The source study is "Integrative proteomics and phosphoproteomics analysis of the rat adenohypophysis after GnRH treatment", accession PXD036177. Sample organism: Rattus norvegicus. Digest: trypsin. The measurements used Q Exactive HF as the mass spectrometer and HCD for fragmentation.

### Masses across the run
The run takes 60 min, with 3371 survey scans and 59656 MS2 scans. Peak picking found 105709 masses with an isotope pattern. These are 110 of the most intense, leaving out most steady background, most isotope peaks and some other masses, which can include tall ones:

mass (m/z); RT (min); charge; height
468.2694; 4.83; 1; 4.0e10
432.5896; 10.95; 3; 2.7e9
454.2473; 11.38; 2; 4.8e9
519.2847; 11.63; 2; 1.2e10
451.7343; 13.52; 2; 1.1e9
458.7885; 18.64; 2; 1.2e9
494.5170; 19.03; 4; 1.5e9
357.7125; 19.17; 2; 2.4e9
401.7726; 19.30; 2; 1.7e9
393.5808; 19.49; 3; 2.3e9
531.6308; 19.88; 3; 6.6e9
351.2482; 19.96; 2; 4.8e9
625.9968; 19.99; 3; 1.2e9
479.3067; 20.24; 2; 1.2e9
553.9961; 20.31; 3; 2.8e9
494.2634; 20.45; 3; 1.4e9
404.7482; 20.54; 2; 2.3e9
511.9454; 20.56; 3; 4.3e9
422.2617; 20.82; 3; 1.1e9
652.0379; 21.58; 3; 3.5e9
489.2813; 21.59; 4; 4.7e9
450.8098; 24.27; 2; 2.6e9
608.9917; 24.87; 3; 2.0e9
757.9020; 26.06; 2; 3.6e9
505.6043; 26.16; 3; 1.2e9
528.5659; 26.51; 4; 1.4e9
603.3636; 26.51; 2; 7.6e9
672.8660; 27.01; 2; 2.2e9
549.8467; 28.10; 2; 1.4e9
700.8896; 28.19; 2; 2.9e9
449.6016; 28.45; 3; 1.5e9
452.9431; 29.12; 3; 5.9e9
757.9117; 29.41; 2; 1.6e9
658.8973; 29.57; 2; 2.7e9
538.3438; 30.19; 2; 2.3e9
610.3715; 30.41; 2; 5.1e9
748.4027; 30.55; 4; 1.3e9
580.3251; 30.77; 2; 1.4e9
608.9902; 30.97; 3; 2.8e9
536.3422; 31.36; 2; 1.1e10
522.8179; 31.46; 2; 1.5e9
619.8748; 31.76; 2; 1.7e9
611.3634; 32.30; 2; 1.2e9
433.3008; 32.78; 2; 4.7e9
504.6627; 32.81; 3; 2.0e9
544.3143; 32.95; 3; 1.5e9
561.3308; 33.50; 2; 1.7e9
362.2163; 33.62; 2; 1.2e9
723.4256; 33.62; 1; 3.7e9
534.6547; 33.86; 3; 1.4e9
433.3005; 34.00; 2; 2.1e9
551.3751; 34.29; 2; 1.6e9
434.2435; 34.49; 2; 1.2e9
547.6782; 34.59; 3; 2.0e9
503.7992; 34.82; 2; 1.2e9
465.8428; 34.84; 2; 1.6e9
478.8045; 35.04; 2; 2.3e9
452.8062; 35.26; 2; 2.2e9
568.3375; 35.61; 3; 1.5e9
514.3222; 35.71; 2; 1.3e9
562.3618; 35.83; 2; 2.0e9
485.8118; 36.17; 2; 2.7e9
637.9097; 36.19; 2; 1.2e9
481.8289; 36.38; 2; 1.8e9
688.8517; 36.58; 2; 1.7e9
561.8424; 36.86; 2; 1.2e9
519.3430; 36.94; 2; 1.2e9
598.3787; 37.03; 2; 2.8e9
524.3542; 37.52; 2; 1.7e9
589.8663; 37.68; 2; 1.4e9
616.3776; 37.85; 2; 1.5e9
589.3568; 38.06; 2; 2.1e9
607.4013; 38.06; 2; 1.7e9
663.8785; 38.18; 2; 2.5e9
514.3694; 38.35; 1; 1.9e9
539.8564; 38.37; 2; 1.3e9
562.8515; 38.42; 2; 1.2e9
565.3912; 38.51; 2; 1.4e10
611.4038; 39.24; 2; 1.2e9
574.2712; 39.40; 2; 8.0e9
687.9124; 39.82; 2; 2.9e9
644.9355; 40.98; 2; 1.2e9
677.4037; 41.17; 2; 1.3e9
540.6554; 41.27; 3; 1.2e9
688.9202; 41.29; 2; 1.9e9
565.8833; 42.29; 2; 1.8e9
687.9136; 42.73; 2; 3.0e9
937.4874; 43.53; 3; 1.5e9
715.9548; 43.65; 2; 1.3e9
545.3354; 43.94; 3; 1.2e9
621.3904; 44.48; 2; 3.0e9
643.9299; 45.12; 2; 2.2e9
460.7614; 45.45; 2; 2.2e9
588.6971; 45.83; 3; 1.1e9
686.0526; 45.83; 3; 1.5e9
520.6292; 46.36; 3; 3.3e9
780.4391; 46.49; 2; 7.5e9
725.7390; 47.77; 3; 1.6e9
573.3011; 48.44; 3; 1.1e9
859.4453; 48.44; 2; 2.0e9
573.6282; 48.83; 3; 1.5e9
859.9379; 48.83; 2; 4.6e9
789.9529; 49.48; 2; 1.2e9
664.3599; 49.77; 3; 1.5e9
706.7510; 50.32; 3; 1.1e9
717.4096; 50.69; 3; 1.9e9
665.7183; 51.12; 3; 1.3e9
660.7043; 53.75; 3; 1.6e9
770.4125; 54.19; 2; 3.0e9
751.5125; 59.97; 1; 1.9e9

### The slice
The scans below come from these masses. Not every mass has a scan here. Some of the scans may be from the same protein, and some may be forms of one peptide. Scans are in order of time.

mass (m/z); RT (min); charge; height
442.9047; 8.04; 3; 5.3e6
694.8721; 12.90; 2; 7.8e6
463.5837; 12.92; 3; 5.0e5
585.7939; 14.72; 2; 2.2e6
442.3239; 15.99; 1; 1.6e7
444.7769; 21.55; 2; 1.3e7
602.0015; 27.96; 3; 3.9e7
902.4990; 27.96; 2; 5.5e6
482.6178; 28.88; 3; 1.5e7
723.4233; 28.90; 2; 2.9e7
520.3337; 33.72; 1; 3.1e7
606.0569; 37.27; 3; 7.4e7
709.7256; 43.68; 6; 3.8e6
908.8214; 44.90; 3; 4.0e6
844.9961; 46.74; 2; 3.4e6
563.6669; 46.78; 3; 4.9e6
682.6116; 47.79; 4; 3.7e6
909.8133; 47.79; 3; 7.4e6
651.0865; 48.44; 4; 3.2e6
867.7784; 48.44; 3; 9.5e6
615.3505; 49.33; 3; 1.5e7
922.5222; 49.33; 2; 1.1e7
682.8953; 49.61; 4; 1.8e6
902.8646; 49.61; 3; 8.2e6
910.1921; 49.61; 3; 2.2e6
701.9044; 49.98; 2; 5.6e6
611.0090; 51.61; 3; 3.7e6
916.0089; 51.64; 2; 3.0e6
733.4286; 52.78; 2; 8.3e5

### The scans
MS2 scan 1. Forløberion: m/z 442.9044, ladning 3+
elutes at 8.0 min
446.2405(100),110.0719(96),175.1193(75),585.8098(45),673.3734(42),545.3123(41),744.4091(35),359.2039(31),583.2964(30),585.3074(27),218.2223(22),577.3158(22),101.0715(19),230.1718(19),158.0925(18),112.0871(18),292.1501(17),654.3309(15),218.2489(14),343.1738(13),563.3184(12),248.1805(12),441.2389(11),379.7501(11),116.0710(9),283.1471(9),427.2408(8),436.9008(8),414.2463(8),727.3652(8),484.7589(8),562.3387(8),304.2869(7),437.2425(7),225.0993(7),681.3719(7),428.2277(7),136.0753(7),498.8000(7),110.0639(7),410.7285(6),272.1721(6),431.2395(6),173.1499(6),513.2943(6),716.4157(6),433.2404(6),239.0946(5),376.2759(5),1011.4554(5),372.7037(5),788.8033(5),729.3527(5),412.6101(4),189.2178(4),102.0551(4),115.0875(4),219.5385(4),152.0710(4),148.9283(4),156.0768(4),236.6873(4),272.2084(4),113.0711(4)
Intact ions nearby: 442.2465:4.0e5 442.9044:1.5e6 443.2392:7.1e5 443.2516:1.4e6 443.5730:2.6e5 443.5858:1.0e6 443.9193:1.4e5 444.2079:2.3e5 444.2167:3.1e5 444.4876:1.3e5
Fragment annotation:
175.1193: y1 +R
359.2039: y3 +PS
583.2964: y5 +HS
292.1501: y5++
654.3309: y6 +A
446.2405: b2 +[TMT6plex]-SE
545.3123: b3 +V
673.3734: b4 +Q
744.4091: b5 +A
441.2389: b6++ +H
484.7589: b7++ +S
158.0925: y1-NH3
428.2277: y4-H2O
283.1471: y5-H2O++
716.4157: a5
436.9008: precursor-H2O+++
225.0993: internal HS
101.0715: Imm-Q
102.0551: Imm-E
110.0719: Imm-H
112.0871: Imm-R-NH3
230.1718: cleaved tag
Ranked matches:
1. [TMT6plex]-SEVQAHSPSR | 0.99

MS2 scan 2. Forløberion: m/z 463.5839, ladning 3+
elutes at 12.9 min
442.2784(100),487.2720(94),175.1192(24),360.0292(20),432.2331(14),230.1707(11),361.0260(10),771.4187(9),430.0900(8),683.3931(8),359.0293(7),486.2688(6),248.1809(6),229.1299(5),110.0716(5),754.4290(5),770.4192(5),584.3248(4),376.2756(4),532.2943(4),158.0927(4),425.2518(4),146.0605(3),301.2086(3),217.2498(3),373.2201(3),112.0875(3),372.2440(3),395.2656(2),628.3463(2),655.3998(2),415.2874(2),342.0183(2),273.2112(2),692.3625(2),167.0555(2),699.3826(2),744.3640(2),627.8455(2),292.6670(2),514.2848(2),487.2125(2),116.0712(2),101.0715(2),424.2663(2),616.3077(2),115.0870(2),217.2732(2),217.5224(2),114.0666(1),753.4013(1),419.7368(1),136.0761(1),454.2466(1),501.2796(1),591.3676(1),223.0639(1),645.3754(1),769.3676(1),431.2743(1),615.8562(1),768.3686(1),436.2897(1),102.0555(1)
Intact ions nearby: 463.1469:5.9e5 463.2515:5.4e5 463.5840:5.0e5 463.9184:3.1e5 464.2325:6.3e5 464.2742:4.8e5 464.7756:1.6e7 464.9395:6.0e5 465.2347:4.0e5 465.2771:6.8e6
Fragment annotation:
175.1192: y1 +R
373.2201: y3 +PT
501.2796: y4 +Q
616.3077: y5 +D
744.3640: y6 +Q
532.2943: b3 +[TMT6plex]-SQS
645.3754: b4 +L
158.0927: y1-NH3
514.2848: b3-H2O
628.3463: b4-NH3
101.0715: Imm-Q
112.0875: Imm-R-NH3
230.1707: cleaved tag
Ranked matches:
1. [TMT6plex]-SQSLQDQPTR | 0.90

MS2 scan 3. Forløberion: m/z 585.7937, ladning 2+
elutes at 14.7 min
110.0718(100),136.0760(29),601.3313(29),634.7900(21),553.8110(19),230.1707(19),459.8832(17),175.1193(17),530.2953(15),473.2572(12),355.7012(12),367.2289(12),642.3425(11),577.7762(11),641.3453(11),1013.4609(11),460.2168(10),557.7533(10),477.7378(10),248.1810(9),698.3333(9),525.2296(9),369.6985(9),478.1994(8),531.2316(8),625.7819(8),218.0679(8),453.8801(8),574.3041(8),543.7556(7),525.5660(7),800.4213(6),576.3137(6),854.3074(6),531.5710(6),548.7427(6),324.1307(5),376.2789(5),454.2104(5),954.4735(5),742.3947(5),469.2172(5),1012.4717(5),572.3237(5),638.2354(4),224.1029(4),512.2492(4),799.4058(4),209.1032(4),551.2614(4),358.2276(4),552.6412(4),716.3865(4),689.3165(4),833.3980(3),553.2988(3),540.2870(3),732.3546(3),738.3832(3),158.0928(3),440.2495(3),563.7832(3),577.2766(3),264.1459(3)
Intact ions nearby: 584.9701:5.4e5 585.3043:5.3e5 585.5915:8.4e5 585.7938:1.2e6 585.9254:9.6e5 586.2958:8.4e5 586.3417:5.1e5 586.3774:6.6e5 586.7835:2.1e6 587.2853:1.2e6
Fragment annotation:
175.1193: y1 +R
698.3333: y5
473.2572: b2 +[TMT6plex]-DQ
574.3041: b3 +T
158.0928: y1-NH3
577.2766: precursor-NH3++
230.1707: cleaved tag
Ranked matches:
1. [TMT6plex]-DQTQM[Oxidation]FR | 0.45

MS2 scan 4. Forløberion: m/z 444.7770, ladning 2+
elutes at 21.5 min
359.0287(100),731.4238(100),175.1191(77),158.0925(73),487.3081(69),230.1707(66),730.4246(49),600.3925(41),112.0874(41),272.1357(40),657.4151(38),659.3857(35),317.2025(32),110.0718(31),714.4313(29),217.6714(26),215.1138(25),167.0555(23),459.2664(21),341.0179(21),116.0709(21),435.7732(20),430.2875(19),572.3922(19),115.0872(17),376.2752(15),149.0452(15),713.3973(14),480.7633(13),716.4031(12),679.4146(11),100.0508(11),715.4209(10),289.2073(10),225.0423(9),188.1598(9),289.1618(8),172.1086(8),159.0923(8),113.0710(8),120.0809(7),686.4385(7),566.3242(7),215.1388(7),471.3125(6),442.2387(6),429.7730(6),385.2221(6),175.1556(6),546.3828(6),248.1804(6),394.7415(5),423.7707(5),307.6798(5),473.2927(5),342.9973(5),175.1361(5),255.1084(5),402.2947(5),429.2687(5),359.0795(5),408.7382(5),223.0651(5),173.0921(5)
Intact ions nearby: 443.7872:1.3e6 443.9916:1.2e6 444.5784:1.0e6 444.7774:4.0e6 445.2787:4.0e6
Fragment annotation:
175.1191: y1 +R
289.1618: y3 +GG
459.2664: y5 +GL
317.2025: b1 +[TMT6plex]-S
430.2875: b2 +L
487.3081: b3 +G
600.3925: b4 +L
657.4151: b5 +G
714.4313: b6 +G
158.0925: y1-NH3
215.1138: y2-NH3
272.1357: y3-NH3
385.2221: y4-NH3
442.2387: y5-NH3
289.2073: a1
402.2947: a2
686.4385: a6
435.7732: precursor-H2O++
112.0874: Imm-R-NH3
230.1707: cleaved tag
Ranked matches:
1. [TMT6plex]-SLGLGGR | 0.98

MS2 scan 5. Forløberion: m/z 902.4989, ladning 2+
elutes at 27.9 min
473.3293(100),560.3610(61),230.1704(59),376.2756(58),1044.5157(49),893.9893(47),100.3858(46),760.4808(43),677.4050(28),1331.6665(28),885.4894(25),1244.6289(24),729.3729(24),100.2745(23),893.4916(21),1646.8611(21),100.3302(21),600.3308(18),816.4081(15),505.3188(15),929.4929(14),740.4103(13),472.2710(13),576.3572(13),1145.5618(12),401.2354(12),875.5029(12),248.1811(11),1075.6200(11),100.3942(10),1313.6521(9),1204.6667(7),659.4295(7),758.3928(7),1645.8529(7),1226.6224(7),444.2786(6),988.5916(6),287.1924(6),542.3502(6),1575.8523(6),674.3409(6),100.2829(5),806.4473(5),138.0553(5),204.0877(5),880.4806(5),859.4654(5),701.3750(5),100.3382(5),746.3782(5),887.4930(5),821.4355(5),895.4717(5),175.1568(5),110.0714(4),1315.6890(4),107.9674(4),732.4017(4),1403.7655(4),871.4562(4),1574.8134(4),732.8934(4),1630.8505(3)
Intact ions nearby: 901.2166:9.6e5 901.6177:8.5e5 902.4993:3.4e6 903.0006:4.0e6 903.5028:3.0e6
Fragment annotation:
376.2756: y1 +K[TMT6plex]
473.3293: y2 +P
560.3610: y3 +S
659.4295: y4 +V
760.4808: y5 +T
875.5029: y6 +D
988.5916: y7 +L
1075.6200: y8 +S
1204.6667: y9 +E
1403.7655: y11 +AQ
287.1924: b1 +[TMT6plex]-G
401.2354: b2 +N
472.2710: b3 +A
600.3308: b4 +Q
729.3729: b5 +E
816.4081: b6 +S
929.4929: b7 +L
1044.5157: b8 +D
1145.5618: b9 +T
1244.6289: b10 +V
1331.6665: b11 +S
542.3502: y3-H2O
1315.6890: y10-NH3
1226.6224: b10-H2O
1313.6521: b11-H2O
444.2786: a3
701.3750: a5
893.4916: precursor-H2O++
893.9893: precursor-NH3++
230.1704: cleaved tag
Ranked matches:
1. [TMT6plex]-GNAQESLDTVSPK[TMT6plex] | 0.99

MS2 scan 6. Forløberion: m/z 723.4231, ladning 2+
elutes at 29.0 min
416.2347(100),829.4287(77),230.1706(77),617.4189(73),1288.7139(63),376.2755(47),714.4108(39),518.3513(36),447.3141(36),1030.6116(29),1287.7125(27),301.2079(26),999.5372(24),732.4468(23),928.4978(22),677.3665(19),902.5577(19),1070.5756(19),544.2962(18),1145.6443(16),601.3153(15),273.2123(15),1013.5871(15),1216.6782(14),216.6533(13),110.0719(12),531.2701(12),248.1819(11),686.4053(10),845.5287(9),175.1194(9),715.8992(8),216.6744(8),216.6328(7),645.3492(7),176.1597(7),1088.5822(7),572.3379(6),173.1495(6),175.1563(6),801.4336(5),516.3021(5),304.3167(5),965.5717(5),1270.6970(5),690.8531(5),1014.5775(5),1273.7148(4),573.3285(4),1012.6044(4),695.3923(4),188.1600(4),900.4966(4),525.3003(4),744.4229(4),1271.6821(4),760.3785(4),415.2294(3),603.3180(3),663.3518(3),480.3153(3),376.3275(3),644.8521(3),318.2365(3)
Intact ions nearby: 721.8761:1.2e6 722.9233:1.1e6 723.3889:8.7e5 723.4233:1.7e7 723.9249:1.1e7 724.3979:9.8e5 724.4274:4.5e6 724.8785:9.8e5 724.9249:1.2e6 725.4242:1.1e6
Fragment annotation:
376.2755: y1 +K[TMT6plex]
447.3141: y2 +A
518.3513: y3 +A
617.4189: y4 +V
732.4468: y5 +D
845.5287: y6 +L
902.5577: y7 +G
1030.6116: y8 +Q
1145.6443: y9 +D
573.3285: y9++
301.2079: b1 +[TMT6plex]-A
416.2347: b2 +D
544.2962: b3 +Q
601.3153: b4 +G
829.4287: b6 +LD
928.4978: b7 +V
999.5372: b8 +A
1070.5756: b9 +A
1012.6044: y8-H2O
1013.5871: y8-NH3
273.2123: a1
516.3021: a3
801.4336: a6
900.4966: a7
230.1706: cleaved tag
Ranked matches:
1. [TMT6plex]-ADQGLDVAAK[TMT6plex] | 0.99

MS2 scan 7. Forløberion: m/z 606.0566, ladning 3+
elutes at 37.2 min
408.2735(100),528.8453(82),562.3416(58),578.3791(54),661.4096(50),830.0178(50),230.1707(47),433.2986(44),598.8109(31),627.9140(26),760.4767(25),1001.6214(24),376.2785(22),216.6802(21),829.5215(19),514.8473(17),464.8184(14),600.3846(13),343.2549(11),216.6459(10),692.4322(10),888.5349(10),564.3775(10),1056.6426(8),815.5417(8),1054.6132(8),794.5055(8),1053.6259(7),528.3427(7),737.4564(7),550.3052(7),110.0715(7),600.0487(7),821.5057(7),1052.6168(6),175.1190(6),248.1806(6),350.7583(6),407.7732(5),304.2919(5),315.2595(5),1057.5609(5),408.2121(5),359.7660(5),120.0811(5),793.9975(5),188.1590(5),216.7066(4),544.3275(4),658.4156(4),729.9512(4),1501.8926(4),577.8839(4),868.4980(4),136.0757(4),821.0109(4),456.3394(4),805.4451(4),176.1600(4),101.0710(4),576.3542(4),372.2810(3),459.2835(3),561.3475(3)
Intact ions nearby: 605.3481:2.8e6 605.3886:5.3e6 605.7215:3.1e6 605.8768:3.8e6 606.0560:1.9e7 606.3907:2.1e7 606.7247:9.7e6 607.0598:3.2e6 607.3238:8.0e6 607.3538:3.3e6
Fragment annotation:
376.2785: y1 +K[TMT6plex]
433.2986: y2 +G
562.3416: y3 +E
661.4096: y4 +V
760.4767: y5 +V
888.5349: y6 +Q
1001.6214: y7 +I
737.4564: y9++ +K[TMT6plex]D
343.2549: b1 +[TMT6plex]-L
350.7583: b2++ +K[TMT6plex]
815.5417: b3 +D
408.2735: b3++
464.8184: b4++ +I
528.8453: b5++ +Q
578.3791: b6++ +V
627.9140: b7++ +V
692.4322: b8++ +E
544.3275: y3-H2O
315.2595: a1
600.0487: precursor-H2O+++
600.3846: precursor-NH3+++
101.0710: Imm-Q
230.1707: cleaved tag
Ranked matches:
1. [TMT6plex]-LK[TMT6plex]DIQVVEGK[TMT6plex] | 0.99

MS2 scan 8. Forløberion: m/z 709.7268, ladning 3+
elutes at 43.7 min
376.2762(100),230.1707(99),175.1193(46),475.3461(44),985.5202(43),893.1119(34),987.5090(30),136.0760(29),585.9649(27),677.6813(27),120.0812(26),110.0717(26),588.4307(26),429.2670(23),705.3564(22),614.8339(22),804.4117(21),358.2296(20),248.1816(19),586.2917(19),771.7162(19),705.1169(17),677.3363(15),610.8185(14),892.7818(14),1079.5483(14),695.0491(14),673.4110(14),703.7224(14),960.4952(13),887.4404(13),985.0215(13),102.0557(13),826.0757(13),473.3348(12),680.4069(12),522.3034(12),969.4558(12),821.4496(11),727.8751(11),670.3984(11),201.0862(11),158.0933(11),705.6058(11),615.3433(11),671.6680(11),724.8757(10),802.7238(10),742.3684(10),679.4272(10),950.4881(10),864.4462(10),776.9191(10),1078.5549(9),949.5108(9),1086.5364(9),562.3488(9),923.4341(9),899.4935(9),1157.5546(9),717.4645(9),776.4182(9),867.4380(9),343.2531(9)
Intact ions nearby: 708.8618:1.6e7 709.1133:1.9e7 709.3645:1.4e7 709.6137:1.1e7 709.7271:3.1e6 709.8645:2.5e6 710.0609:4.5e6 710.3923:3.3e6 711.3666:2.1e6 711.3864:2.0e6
Fragment annotation: -
Ranked matches: none found

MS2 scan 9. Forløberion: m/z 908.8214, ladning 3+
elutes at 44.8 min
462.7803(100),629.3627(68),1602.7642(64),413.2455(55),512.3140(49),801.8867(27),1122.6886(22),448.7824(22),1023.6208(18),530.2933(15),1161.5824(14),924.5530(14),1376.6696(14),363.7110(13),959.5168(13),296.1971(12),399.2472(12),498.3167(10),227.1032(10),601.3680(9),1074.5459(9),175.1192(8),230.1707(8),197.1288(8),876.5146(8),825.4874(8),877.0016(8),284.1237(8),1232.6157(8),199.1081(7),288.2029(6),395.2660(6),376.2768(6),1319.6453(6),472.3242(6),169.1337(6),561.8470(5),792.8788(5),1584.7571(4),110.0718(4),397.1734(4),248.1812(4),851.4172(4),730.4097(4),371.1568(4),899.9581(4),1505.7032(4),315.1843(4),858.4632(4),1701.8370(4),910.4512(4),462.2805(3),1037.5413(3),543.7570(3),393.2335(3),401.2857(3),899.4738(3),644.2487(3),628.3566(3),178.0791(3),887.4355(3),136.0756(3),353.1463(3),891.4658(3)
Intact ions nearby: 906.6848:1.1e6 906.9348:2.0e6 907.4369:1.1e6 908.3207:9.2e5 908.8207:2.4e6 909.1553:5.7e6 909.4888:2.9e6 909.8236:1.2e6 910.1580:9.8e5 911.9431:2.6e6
Fragment annotation:
175.1192: y1 +R
288.2029: y2 +L
401.2857: y3 +I
472.3242: y4 +A
601.3680: y5 +Q[Deamidated]
730.4097: y6 +E
858.4632: y7 +Q
959.5168: y8 +T
1074.5459: y9 +D
1161.5824: y10 +S
1232.6157: y11 +A
1319.6453: y12 +S
1376.6696: y13 +G
1505.7032: y14 +E
1602.7642: y15 +P
801.8867: y15++
1701.8370: y16 +V
851.4172: y16++
393.2335: b1 +[TMT6plex]-Y
530.2933: b2 +H
629.3627: b3 +V
315.1843: b3++
363.7110: b4++ +P
825.4874: b5 +V
413.2455: b5++
924.5530: b6 +V
462.7803: b6++
1023.6208: b7 +V
512.3140: b7++
1122.6886: b8 +V
561.8470: b8++
1584.7571: y15-H2O
792.8788: y15-H2O++
169.1337: internal VP-CO
197.1288: internal VP
199.1081: internal PE-CO
227.1032: internal PE
284.1237: internal PEG
296.1971: internal VPV
371.1568: internal PEGS
395.2660: internal VPVV
110.0718: Imm-H
136.0756: Imm-Y
230.1707: cleaved tag
Ranked matches:
1. [TMT6plex]-YHVPVVVVPEGSASDTQEQ[Deamidated]AILR | 0.99

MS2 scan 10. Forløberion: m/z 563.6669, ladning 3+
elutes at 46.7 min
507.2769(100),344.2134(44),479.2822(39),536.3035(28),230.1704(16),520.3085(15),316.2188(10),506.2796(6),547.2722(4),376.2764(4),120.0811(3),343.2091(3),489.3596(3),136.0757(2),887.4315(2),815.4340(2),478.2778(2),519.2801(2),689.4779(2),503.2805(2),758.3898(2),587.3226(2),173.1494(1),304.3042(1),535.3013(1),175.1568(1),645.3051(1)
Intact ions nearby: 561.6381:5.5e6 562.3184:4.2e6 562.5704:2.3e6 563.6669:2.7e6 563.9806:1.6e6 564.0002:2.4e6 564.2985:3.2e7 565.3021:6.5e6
Fragment annotation:
376.2764: y1 +K[TMT6plex]
489.3596: y2 +I
689.4779: y4 +SL
645.3051: b4
758.3898: b5 +L
887.4315: b6 +E
230.1704: cleaved tag
Ranked matches:
1. [TMT6plex]-ENDGLEISLIK[TMT6plex] | 0.90

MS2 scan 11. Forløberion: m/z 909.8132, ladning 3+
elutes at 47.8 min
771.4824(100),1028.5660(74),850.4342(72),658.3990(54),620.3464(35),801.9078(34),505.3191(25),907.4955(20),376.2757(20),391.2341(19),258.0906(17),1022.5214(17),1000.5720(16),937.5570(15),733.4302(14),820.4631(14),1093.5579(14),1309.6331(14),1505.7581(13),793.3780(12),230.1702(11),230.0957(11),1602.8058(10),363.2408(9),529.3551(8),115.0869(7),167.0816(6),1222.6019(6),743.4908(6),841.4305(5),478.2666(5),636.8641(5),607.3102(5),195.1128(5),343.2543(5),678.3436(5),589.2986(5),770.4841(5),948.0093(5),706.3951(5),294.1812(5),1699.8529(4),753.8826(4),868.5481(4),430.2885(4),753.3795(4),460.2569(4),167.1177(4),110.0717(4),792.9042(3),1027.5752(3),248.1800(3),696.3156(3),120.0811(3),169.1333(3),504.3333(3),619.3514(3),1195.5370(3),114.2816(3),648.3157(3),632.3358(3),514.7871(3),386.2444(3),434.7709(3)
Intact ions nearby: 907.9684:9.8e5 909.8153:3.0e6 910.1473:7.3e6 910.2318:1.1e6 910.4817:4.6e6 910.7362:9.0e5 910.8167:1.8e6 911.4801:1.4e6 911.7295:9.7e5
Fragment annotation:
376.2757: y1 +K[TMT6plex]
505.3191: y2 +E
620.3464: y3 +D
733.4302: y4 +I
820.4631: y5 +S
907.4955: y6 +S
1022.5214: y7 +D
1093.5579: y8 +A
1222.6019: y9 +E
1309.6331: y10 +S
1505.7581: y12 +PV
753.3795: y12++
1602.8058: y13 +P
801.9078: y13++
1699.8529: y14 +P
850.4342: y14++
343.2543: b1 +[TMT6plex]-L
430.2885: b2 +S
529.3551: b3 +V
658.3990: b4 +E
771.4824: b5 +I
1028.5660: b7 +PC[Carbamidomethyl]
792.9042: y13-H2O++
841.4305: y14-H2O++
743.4908: a5
1000.5720: a7
167.1177: internal PP-CO
195.1128: internal PP
230.0957: internal PC[Carbamidomethyl]-CO
258.0906: internal PC[Carbamidomethyl]
294.1812: internal PPV
391.2341: internal PPPV
478.2666: internal PPPVS
607.3102: internal PPPVSE
648.3157: internal PC[Carbamidomethyl]PPPV
230.1702: cleaved tag
753.8826: y12++ isotope
Ranked matches:
1. [TMT6plex]-LSVEIPC[Carbamidomethyl]PPPVSEADSSIDEK[TMT6plex] | 0.99

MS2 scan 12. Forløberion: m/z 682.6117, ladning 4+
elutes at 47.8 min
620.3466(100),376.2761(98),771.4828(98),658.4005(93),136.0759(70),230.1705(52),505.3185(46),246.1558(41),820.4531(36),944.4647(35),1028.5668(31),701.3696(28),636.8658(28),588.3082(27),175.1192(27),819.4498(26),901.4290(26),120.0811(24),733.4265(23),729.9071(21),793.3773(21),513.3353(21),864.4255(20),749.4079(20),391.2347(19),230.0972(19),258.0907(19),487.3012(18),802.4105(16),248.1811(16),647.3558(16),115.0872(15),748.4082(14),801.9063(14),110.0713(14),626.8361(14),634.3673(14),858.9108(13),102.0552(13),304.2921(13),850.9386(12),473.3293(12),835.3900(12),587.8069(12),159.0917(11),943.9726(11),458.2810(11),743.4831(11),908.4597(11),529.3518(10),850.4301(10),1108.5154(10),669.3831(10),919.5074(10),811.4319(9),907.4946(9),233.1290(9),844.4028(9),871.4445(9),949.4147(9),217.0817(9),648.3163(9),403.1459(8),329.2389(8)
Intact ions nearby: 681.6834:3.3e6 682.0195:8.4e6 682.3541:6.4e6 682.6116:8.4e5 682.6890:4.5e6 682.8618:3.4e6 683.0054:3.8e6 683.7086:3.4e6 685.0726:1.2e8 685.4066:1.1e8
Same neutral mass as scan 11, at another charge and at about the same time. Shared peaks include scan 11's b7, y1, y2, y3, y4, y6, y13++ and y14++.
Fragment annotation:
376.2761: y1 +K[TMT6plex]
505.3185: y2 +E
620.3466: y3 +D
733.4265: y4 +I
907.4946: y6 +SS
801.9063: y13++
850.4301: y14++ +P
529.3518: b3 +[TMT6plex]-LSV
658.4005: b4 +E
771.4828: b5 +I
1028.5668: b7 +PC[Carbamidomethyl]
743.4831: a5
391.2347: internal PPPV
403.1459: internal SEAD
648.3163: internal PC[Carbamidomethyl]PPPV
102.0552: Imm-E
230.1705: cleaved tag
802.4105: y13++ isotope
850.9386: y14++ isotope
Ranked matches:
1. [TMT6plex]-LSVEIPC[Carbamidomethyl]PPPVSEADSSIDEK[TMT6plex] | 0.99

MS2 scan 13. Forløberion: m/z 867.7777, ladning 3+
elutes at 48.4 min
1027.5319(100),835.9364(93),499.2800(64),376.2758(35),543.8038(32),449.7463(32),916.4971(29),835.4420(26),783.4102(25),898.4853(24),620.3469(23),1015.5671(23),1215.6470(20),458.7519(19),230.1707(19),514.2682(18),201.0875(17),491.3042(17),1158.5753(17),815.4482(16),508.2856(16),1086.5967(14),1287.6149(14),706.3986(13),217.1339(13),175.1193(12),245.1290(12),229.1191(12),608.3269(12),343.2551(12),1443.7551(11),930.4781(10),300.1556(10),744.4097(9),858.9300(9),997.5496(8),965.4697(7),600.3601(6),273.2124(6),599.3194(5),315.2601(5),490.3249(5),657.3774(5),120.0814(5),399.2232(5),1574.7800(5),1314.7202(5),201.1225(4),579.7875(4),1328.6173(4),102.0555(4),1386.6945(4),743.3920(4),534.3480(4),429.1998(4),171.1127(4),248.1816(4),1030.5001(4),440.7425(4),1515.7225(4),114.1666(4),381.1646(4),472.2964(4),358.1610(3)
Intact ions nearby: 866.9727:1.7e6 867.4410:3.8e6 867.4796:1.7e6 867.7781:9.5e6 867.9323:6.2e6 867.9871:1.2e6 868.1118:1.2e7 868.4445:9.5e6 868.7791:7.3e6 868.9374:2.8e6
Fragment annotation:
376.2758: y1 +K[TMT6plex]
491.3042: y2 +D
620.3469: y3 +E
783.4102: y4 +Y
930.4781: y5 +F
1027.5319: y6 +P
514.2682: y6++
1158.5753: y7 +M
579.7875: y7++
1287.6149: y8 +E
1386.6945: y9 +V
1515.7225: y10 +E
343.2551: b1 +[TMT6plex]-L
472.2964: b2 +E
600.3601: b4 +GA
657.3774: b5 +G
744.4097: b6 +S
815.4482: b7 +A
916.4971: b8 +T
1015.5671: b9 +V
1086.5967: b10 +A
1215.6470: b11 +E
1314.7202: b12 +V
1443.7551: b13 +E
1574.7800: b14 +M
898.4853: b8-H2O
997.5496: b9-H2O
315.2601: a1
171.1127: internal VA
201.0875: internal AE
201.1225: internal TV
217.1339: internal PF-CO
229.1191: internal EV
245.1290: internal PF
300.1556: internal VAE
358.1610: internal EVE
399.2232: internal VAEV
429.1998: internal AEVE
102.0555: Imm-E
120.0814: Imm-F
230.1707: cleaved tag
Ranked matches:
1. [TMT6plex]-LEGAGSATVAEVEMPFYEDK[TMT6plex] | 0.99

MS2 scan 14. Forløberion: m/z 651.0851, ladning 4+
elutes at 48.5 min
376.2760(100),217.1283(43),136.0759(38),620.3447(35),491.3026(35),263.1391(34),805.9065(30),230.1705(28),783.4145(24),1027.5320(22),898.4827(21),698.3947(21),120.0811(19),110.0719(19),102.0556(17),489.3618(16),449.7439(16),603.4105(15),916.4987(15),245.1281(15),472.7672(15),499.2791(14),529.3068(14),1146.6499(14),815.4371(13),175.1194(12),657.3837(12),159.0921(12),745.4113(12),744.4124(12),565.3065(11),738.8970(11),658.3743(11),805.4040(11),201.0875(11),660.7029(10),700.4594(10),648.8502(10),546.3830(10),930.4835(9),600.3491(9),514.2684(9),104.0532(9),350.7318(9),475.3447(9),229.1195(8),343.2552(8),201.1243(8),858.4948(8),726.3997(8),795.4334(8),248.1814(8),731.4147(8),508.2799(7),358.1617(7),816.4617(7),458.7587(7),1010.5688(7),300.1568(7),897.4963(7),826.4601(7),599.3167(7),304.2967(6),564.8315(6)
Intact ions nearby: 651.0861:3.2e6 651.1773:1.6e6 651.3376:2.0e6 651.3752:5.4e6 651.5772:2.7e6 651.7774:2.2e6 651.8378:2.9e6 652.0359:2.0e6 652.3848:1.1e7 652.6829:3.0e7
The same neutral mass as scan 13, in a different charge state and at about the same time. Shared peaks include scan 13's b8, y1, y2, y3, y4, y5, y6 and y6++.
Fragment annotation:
376.2760: y1 +K[TMT6plex]
491.3026: y2 +D
620.3447: y3 +E
783.4145: y4 +Y
930.4835: y5 +F
1027.5320: y6 +P
514.2684: y6++
343.2552: b1 +[TMT6plex]-L
600.3491: b4 +EGA
657.3837: b5 +G
744.4124: b6 +S
815.4371: b7 +A
916.4987: b8 +T
726.3997: b6-H2O
898.4827: b8-H2O
201.0875: internal AE
201.1243: internal TV
229.1195: internal EV
245.1281: internal PF
300.1568: internal VAE
358.1617: internal EVE
102.0556: Imm-E
104.0532: Imm-M
120.0811: Imm-F
136.0759: Imm-Y
230.1705: cleaved tag
Ranked matches:
1. [TMT6plex]-LEGAGSATVAEVEMPFYEDK[TMT6plex] | 0.99

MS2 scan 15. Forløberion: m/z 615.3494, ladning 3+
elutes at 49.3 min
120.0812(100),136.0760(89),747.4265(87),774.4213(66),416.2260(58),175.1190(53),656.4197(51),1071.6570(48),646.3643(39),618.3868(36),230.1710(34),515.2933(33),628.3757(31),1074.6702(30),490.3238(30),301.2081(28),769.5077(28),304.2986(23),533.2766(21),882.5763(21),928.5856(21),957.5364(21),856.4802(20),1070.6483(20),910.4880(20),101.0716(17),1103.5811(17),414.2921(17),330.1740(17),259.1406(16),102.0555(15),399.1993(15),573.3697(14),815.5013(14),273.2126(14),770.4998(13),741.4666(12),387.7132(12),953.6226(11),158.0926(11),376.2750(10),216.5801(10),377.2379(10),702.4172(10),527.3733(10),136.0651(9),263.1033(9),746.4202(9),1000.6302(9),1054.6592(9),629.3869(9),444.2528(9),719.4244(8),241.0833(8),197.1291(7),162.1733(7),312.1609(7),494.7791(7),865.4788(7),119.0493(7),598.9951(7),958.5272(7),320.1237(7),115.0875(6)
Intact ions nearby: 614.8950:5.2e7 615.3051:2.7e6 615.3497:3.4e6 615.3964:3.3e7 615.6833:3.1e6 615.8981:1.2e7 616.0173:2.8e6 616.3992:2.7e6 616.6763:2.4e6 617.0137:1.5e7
Fragment annotation:
175.1190: y1 +R
416.2260: y4 +PGS
515.2933: y5 +V
628.3757: y6 +L
741.4666: y7 +L
856.4802: y8 +D
957.5364: y9 +T
533.2766: b3 +[TMT6plex]-SDT
646.3643: b4 +L
774.4213: b5 +Q
1103.5811: b8 +ITD
158.0926: y1-NH3
399.1993: y4-NH3
746.4202: a5
101.0716: Imm-Q
230.1710: cleaved tag
Ranked matches:
1. [TMT6plex]-SDTLQITDLLVPGSR | 0.99
Likely also present: [TMT6plex]-ALIEILATR [z=2] - b2 414.2921, b3 527.3733, y5 573.3697, b4 656.4197, y6 702.4172, b5 769.5077, y7 815.5013, y8 928.5856, b7 953.6226

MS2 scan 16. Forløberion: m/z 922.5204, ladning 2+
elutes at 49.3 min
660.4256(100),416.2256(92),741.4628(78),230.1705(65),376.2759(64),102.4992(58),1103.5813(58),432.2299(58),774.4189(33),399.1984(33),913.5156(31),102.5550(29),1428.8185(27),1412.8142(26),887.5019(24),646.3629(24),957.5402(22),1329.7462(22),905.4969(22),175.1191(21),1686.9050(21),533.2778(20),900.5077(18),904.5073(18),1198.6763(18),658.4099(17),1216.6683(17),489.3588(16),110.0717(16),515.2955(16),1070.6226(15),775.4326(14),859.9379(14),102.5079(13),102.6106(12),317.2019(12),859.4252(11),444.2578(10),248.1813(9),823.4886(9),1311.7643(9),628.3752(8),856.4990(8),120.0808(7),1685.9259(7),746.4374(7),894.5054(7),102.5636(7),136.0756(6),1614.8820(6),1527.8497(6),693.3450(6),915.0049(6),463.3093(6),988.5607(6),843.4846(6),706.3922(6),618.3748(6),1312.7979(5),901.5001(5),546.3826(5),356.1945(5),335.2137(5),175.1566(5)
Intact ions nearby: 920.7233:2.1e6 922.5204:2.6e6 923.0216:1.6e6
Same neutral mass as scan 15, in a different charge state and at about the same time. Recurring here: that scan's b8, y1, y4, y5, y6, y7, y8 and y9.
Fragment annotation:
175.1191: y1 +R
416.2256: y4 +PGS
515.2955: y5 +V
628.3752: y6 +L
741.4628: y7 +L
856.4990: y8 +D
957.5402: y9 +T
1070.6226: y10 +I
1198.6763: y11 +Q
1311.7643: y12 +L
1412.8142: y13 +T
1527.8497: y14 +D
317.2019: b1 +[TMT6plex]-S
432.2299: b2 +D
533.2778: b3 +T
646.3629: b4 +L
774.4189: b5 +Q
887.5019: b6 +I
988.5607: b7 +T
1103.5813: b8 +D
1216.6683: b9 +L
1329.7462: b10 +L
1428.8185: b11 +V
399.1984: y4-NH3
913.5156: precursor-H2O++
230.1705: cleaved tag
Ranked matches:
1. [TMT6plex]-SDTLQITDLLVPGSR | 0.99

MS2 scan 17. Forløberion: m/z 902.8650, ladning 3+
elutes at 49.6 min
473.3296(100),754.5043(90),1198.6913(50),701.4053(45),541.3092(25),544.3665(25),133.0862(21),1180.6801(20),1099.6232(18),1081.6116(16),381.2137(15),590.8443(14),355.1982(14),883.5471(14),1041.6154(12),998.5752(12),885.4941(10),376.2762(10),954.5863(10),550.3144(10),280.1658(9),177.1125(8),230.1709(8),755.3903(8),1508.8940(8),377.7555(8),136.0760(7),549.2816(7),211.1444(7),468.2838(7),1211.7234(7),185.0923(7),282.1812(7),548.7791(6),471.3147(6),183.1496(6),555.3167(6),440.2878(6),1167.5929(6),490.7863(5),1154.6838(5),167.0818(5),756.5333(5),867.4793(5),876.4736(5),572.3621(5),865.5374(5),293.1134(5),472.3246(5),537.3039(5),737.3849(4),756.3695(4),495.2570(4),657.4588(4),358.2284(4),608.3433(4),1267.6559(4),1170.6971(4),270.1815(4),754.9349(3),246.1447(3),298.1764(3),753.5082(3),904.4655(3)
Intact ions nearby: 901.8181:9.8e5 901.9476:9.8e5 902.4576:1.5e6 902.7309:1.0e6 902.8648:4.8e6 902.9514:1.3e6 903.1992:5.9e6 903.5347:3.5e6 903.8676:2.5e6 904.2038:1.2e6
Fragment annotation:
376.2762: y1 +K[TMT6plex]
473.3296: y2 +P
544.3665: y3 +A
754.5043: y5 +PL
377.7555: y5++
883.5471: y6 +E
954.5863: y7 +A
1041.6154: y8 +S
1211.7234: y10 +GL
1508.8940: y13 +PSI
358.2284: b1 +[TMT6plex]-Q
471.3147: b2 +I
572.3621: b3 +T
701.4053: b4 +E
885.4941: b6 +PS
998.5752: b7 +I
1099.6232: b8 +T
1198.6913: b9 +V
865.5374: y6-H2O
867.4793: b6-H2O
1081.6116: b8-H2O
1180.6801: b9-H2O
1170.6971: a9
167.0818: internal PS-H2O
183.1496: internal PL-CO
185.0923: internal PS
211.1444: internal PL
280.1658: internal PSI-H2O
282.1812: internal PLA
298.1764: internal PSI
355.1982: internal PSIG
468.2838: internal PSIGL
555.3167: internal PSIGLS
230.1709: cleaved tag
Ranked matches:
1. [TMT6plex]-QITEPSITVPSIGLSAEPLAPK[TMT6plex] | 0.99

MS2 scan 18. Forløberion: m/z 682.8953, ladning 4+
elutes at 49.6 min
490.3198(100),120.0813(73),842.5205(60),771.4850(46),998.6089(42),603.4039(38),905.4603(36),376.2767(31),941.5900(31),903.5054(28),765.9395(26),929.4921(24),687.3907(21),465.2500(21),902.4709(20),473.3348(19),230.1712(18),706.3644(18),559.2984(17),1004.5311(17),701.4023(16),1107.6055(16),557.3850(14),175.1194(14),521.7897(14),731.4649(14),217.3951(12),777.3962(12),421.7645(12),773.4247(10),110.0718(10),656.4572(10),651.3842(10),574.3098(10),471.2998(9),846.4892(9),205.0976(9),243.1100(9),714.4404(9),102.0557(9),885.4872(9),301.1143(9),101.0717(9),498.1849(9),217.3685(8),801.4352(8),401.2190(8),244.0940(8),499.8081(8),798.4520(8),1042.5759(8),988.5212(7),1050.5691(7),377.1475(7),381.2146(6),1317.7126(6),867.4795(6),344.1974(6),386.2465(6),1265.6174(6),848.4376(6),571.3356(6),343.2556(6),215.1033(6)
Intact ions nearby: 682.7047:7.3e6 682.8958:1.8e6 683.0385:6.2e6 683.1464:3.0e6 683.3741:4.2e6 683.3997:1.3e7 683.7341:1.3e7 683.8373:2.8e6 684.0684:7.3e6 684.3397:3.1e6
Fragment annotation:
376.2767: y1 +K[TMT6plex]
473.3348: y2 +P
765.9395: y13++
701.4023: b4
798.4520: b5 +P
885.4872: b6 +S
867.4795: b6-H2O
101.0717: Imm-Q
102.0557: Imm-E
230.1712: cleaved tag
Ranked matches:
1. [TMT6plex]-QITEPSITVPSIGLSAEPLAPK[TMT6plex] and a sodium ion in place of a proton (+21.982 Da), position not fixed by the fragments | 0.40

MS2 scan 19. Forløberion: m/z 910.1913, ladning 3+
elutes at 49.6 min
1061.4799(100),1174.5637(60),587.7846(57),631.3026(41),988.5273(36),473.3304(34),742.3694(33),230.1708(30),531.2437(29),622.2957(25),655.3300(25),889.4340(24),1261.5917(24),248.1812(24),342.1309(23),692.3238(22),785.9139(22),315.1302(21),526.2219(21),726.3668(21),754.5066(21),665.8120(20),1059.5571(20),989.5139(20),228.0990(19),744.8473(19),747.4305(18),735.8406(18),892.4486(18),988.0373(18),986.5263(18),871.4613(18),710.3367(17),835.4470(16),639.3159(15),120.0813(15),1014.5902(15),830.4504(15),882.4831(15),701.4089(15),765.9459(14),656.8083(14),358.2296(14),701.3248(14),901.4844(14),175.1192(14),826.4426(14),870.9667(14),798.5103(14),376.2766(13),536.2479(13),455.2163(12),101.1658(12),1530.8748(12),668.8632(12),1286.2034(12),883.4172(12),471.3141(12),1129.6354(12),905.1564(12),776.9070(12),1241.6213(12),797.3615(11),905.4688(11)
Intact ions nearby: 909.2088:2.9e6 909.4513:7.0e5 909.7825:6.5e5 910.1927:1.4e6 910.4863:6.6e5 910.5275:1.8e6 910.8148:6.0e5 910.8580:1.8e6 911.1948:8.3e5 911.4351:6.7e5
Fragment annotation:
376.2766: y1 +K[TMT6plex]
473.3304: y2 +P
754.5066: y5 +PLA
1530.8748: y13
765.9459: y13++
1014.5902: y18++
1129.6354: y20++ +TE
358.2296: b1 +[TMT6plex]-Q
471.3141: b2 +I
701.4089: b4 +TE
230.1708: cleaved tag
Ranked matches:
1. [TMT6plex]-QITEPSITVPSIGLSAEPLAPK[TMT6plex] plus a sodium ion in place of a proton (+21.982 Da), site not determined | 0.40

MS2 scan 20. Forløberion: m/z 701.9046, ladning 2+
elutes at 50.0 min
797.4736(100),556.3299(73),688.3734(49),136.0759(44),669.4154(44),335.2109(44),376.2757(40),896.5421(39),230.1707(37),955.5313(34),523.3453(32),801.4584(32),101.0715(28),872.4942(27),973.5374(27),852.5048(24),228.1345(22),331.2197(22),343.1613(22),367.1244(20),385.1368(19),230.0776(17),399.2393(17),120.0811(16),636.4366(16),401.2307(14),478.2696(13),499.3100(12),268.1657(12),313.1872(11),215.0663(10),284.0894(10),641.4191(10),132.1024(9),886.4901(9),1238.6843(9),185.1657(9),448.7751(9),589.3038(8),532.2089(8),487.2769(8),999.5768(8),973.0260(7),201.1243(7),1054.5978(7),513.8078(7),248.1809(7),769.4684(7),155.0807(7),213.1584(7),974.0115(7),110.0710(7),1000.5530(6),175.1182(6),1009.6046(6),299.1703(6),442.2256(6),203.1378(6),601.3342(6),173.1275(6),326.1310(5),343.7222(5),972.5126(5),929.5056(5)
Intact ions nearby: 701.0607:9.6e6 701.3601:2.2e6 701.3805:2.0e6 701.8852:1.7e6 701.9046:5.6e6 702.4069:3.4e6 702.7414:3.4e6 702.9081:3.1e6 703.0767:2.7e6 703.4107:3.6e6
Fragment annotation:
132.1024: y1 +L
203.1378: y2 +A
589.3038: b3 +[TMT6plex]-EET
688.3734: b4 +V
801.4584: b5 +L
872.4942: b6 +A
973.5374: b7 +T
313.1872: y3-H2O
797.4736: y8-NH3
955.5313: b7-H2O
1054.5978: b8-H2O
331.2197: a1
299.1703: internal VQA
101.0715: Imm-Q
230.1707: cleaved tag
Ranked matches:
1. [TMT6plex]-EETVLATVQAL | 0.99

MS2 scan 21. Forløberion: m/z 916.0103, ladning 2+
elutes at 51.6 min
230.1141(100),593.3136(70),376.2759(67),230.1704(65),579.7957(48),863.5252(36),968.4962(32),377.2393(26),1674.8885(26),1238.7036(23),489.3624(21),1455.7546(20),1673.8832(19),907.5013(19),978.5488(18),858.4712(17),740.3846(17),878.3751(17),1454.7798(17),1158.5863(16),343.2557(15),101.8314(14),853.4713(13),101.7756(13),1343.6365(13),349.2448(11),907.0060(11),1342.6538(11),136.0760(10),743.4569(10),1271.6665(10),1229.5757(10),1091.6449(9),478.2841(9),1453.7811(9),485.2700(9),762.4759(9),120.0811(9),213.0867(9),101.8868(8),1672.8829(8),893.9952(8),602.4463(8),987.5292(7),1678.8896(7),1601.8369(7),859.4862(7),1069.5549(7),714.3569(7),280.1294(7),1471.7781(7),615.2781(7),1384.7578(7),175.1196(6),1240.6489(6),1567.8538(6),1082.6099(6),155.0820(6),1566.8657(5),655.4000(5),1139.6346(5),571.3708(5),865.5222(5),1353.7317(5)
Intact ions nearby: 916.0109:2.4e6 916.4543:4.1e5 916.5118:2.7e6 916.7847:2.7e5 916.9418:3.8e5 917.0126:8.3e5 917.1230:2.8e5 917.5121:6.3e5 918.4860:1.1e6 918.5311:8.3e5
Fragment annotation:
376.2759: y1 +K[TMT6plex]
489.3624: y2 +I
602.4463: y3 +L
762.4759: y4 +C[Carbamidomethyl]
863.5252: y5 +T
978.5488: y6 +D
1091.6449: y7 +I
1238.7036: y8 +F
1353.7317: y9 +D
1454.7798: y10 +T
377.2393: b1 +[TMT6plex]-F
478.2841: b2 +T
593.3136: b3 +D
740.3846: b4 +F
853.4713: b5 +I
968.4962: b6 +D
1069.5549: b7 +T
1229.5757: b8 +C[Carbamidomethyl]
1342.6538: b9 +L
1455.7546: b10 +I
349.2448: a1
907.0060: precursor-H2O++
907.5013: precursor-NH3++
120.0811: Imm-F
230.1704: cleaved tag
Ranked matches:
1. [TMT6plex]-FTDFIDTC[Carbamidomethyl]LIK[TMT6plex] | 0.99

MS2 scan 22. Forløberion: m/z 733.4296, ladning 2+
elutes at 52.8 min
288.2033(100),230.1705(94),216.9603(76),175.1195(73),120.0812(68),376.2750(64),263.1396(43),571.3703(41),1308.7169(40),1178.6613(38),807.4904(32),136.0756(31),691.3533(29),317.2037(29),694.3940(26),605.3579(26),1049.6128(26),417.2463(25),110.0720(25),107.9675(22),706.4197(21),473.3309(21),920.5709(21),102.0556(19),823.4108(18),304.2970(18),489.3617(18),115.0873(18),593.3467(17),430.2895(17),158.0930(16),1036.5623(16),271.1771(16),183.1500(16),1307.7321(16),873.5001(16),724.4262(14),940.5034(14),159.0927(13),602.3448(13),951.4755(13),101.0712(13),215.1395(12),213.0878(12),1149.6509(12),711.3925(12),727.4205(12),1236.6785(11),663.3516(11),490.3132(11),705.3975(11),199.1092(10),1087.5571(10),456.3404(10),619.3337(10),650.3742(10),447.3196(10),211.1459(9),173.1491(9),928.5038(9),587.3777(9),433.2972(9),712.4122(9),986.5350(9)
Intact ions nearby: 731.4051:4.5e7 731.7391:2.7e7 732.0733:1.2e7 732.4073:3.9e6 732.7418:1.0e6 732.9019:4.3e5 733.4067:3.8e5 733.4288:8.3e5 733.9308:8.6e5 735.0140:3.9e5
Fragment annotation:
175.1195: y1 +R
288.2033: y2 +I
417.2463: y3 +E
873.5001: y7
1036.5623: y8 +Y
1149.6509: y9 +L
317.2037: b1 +[TMT6plex]-S
430.2895: b2 +L
593.3467: b3 +Y
694.3940: b4 +T
807.4904: b5 +L
920.5709: b6 +L
1049.6128: b7 +E
1178.6613: b8 +E
158.0930: y1-NH3
271.1771: y2-NH3
724.4262: precursor-H2O++
102.0556: Imm-E
136.0756: Imm-Y
230.1705: cleaved tag
Ranked matches:
1. [TMT6plex]-SLYTLLEEIR | 0.99

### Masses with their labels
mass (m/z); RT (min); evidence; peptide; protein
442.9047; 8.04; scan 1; [TMT6plex]-SEVQAHSPSR; Map2
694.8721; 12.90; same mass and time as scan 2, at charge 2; [TMT6plex]-SQSLQDQPTR; Mink1
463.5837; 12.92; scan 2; [TMT6plex]-SQSLQDQPTR; Mink1
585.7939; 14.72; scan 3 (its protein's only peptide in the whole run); [TMT6plex]-DQTQM[Oxidation]FR (only a guess); RCG63508 (A6HCM3), if the peptide is right (rests on one peptide)
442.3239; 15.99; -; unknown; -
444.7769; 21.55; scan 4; [TMT6plex]-SLGLGGR; Map2
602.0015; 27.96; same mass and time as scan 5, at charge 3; [TMT6plex]-GNAQESLDTVSPK[TMT6plex]; Map2
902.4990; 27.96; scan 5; [TMT6plex]-GNAQESLDTVSPK[TMT6plex]; Map2
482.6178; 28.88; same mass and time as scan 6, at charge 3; [TMT6plex]-ADQGLDVAAK[TMT6plex]; Map2
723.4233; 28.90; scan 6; [TMT6plex]-ADQGLDVAAK[TMT6plex]; Map2
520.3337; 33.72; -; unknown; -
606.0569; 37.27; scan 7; [TMT6plex]-LK[TMT6plex]DIQVVEGK[TMT6plex]; Nudcd1
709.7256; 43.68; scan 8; unknown; -
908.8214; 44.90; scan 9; [TMT6plex]-YHVPVVVVPEGSASDTQEQ[Deamidated]AILR; Rpn2
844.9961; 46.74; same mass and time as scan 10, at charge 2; [TMT6plex]-ENDGLEISLIK[TMT6plex]; Nudcd1
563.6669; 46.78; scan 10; [TMT6plex]-ENDGLEISLIK[TMT6plex]; Nudcd1
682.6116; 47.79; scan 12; [TMT6plex]-LSVEIPC[Carbamidomethyl]PPPVSEADSSIDEK[TMT6plex]; Map2
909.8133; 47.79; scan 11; [TMT6plex]-LSVEIPC[Carbamidomethyl]PPPVSEADSSIDEK[TMT6plex]; Map2
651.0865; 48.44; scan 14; [TMT6plex]-LEGAGSATVAEVEMPFYEDK[TMT6plex]; Map2
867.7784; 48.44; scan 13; [TMT6plex]-LEGAGSATVAEVEMPFYEDK[TMT6plex]; Map2
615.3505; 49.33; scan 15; [TMT6plex]-SDTLQITDLLVPGSR; Map2
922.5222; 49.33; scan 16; [TMT6plex]-SDTLQITDLLVPGSR; Map2
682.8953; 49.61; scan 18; [TMT6plex]-QITEPSITVPSIGLSAEPLAPK[TMT6plex] and a sodium ion in place of a proton (+21.982 Da), position not fixed by the fragments (only a guess); Map2, if the peptide is right
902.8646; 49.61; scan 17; [TMT6plex]-QITEPSITVPSIGLSAEPLAPK[TMT6plex]; Map2
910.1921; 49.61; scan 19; [TMT6plex]-QITEPSITVPSIGLSAEPLAPK[TMT6plex] plus a sodium ion in place of a proton (+21.982 Da), site not determined (only a guess); Map2, if the peptide is right
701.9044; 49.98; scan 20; [TMT6plex]-EETVLATVQAL; Rpn2
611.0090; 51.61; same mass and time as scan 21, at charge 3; [TMT6plex]-FTDFIDTC[Carbamidomethyl]LIK[TMT6plex]; Mink1
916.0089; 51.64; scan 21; [TMT6plex]-FTDFIDTC[Carbamidomethyl]LIK[TMT6plex]; Mink1
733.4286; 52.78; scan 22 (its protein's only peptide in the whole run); [TMT6plex]-SLYTLLEEIR; Dis3l (rests on one peptide)

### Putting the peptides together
- Scans 1, 4, 5, 6, 11, 12, 13, 14, 15, 16 and 17: 8 peptides of Microtubule-associated protein 2 (Map2, P15146). These scans cover residues 239-260, 547-566, 600-612, 689-695, 1037-1046, 1176-1196, 1259-1273 and 1481-1490 of its 1861 residues. Scans 18 and 19 may belong here too.
- Scans 2 and 21: 2 peptides of Misshapen-like kinase 1 (Mink1, F1LP90). These scans cover residues 262-272 and 600-609 of its 1336 residues.
- Scans 7 and 10: 2 peptides of NudC domain-containing protein 1 (Nudcd1, A0A9K3Y8F7). These scans cover residues 312-321 and 337-347 of its 580 residues.
- Scans 9 and 20: 2 peptides of Dolichyl-diphosphooligosaccharide--protein glycosyltransferase subunit 2 (Rpn2, P25235). These scans cover residues 155-165 and 267-289 of its 631 residues.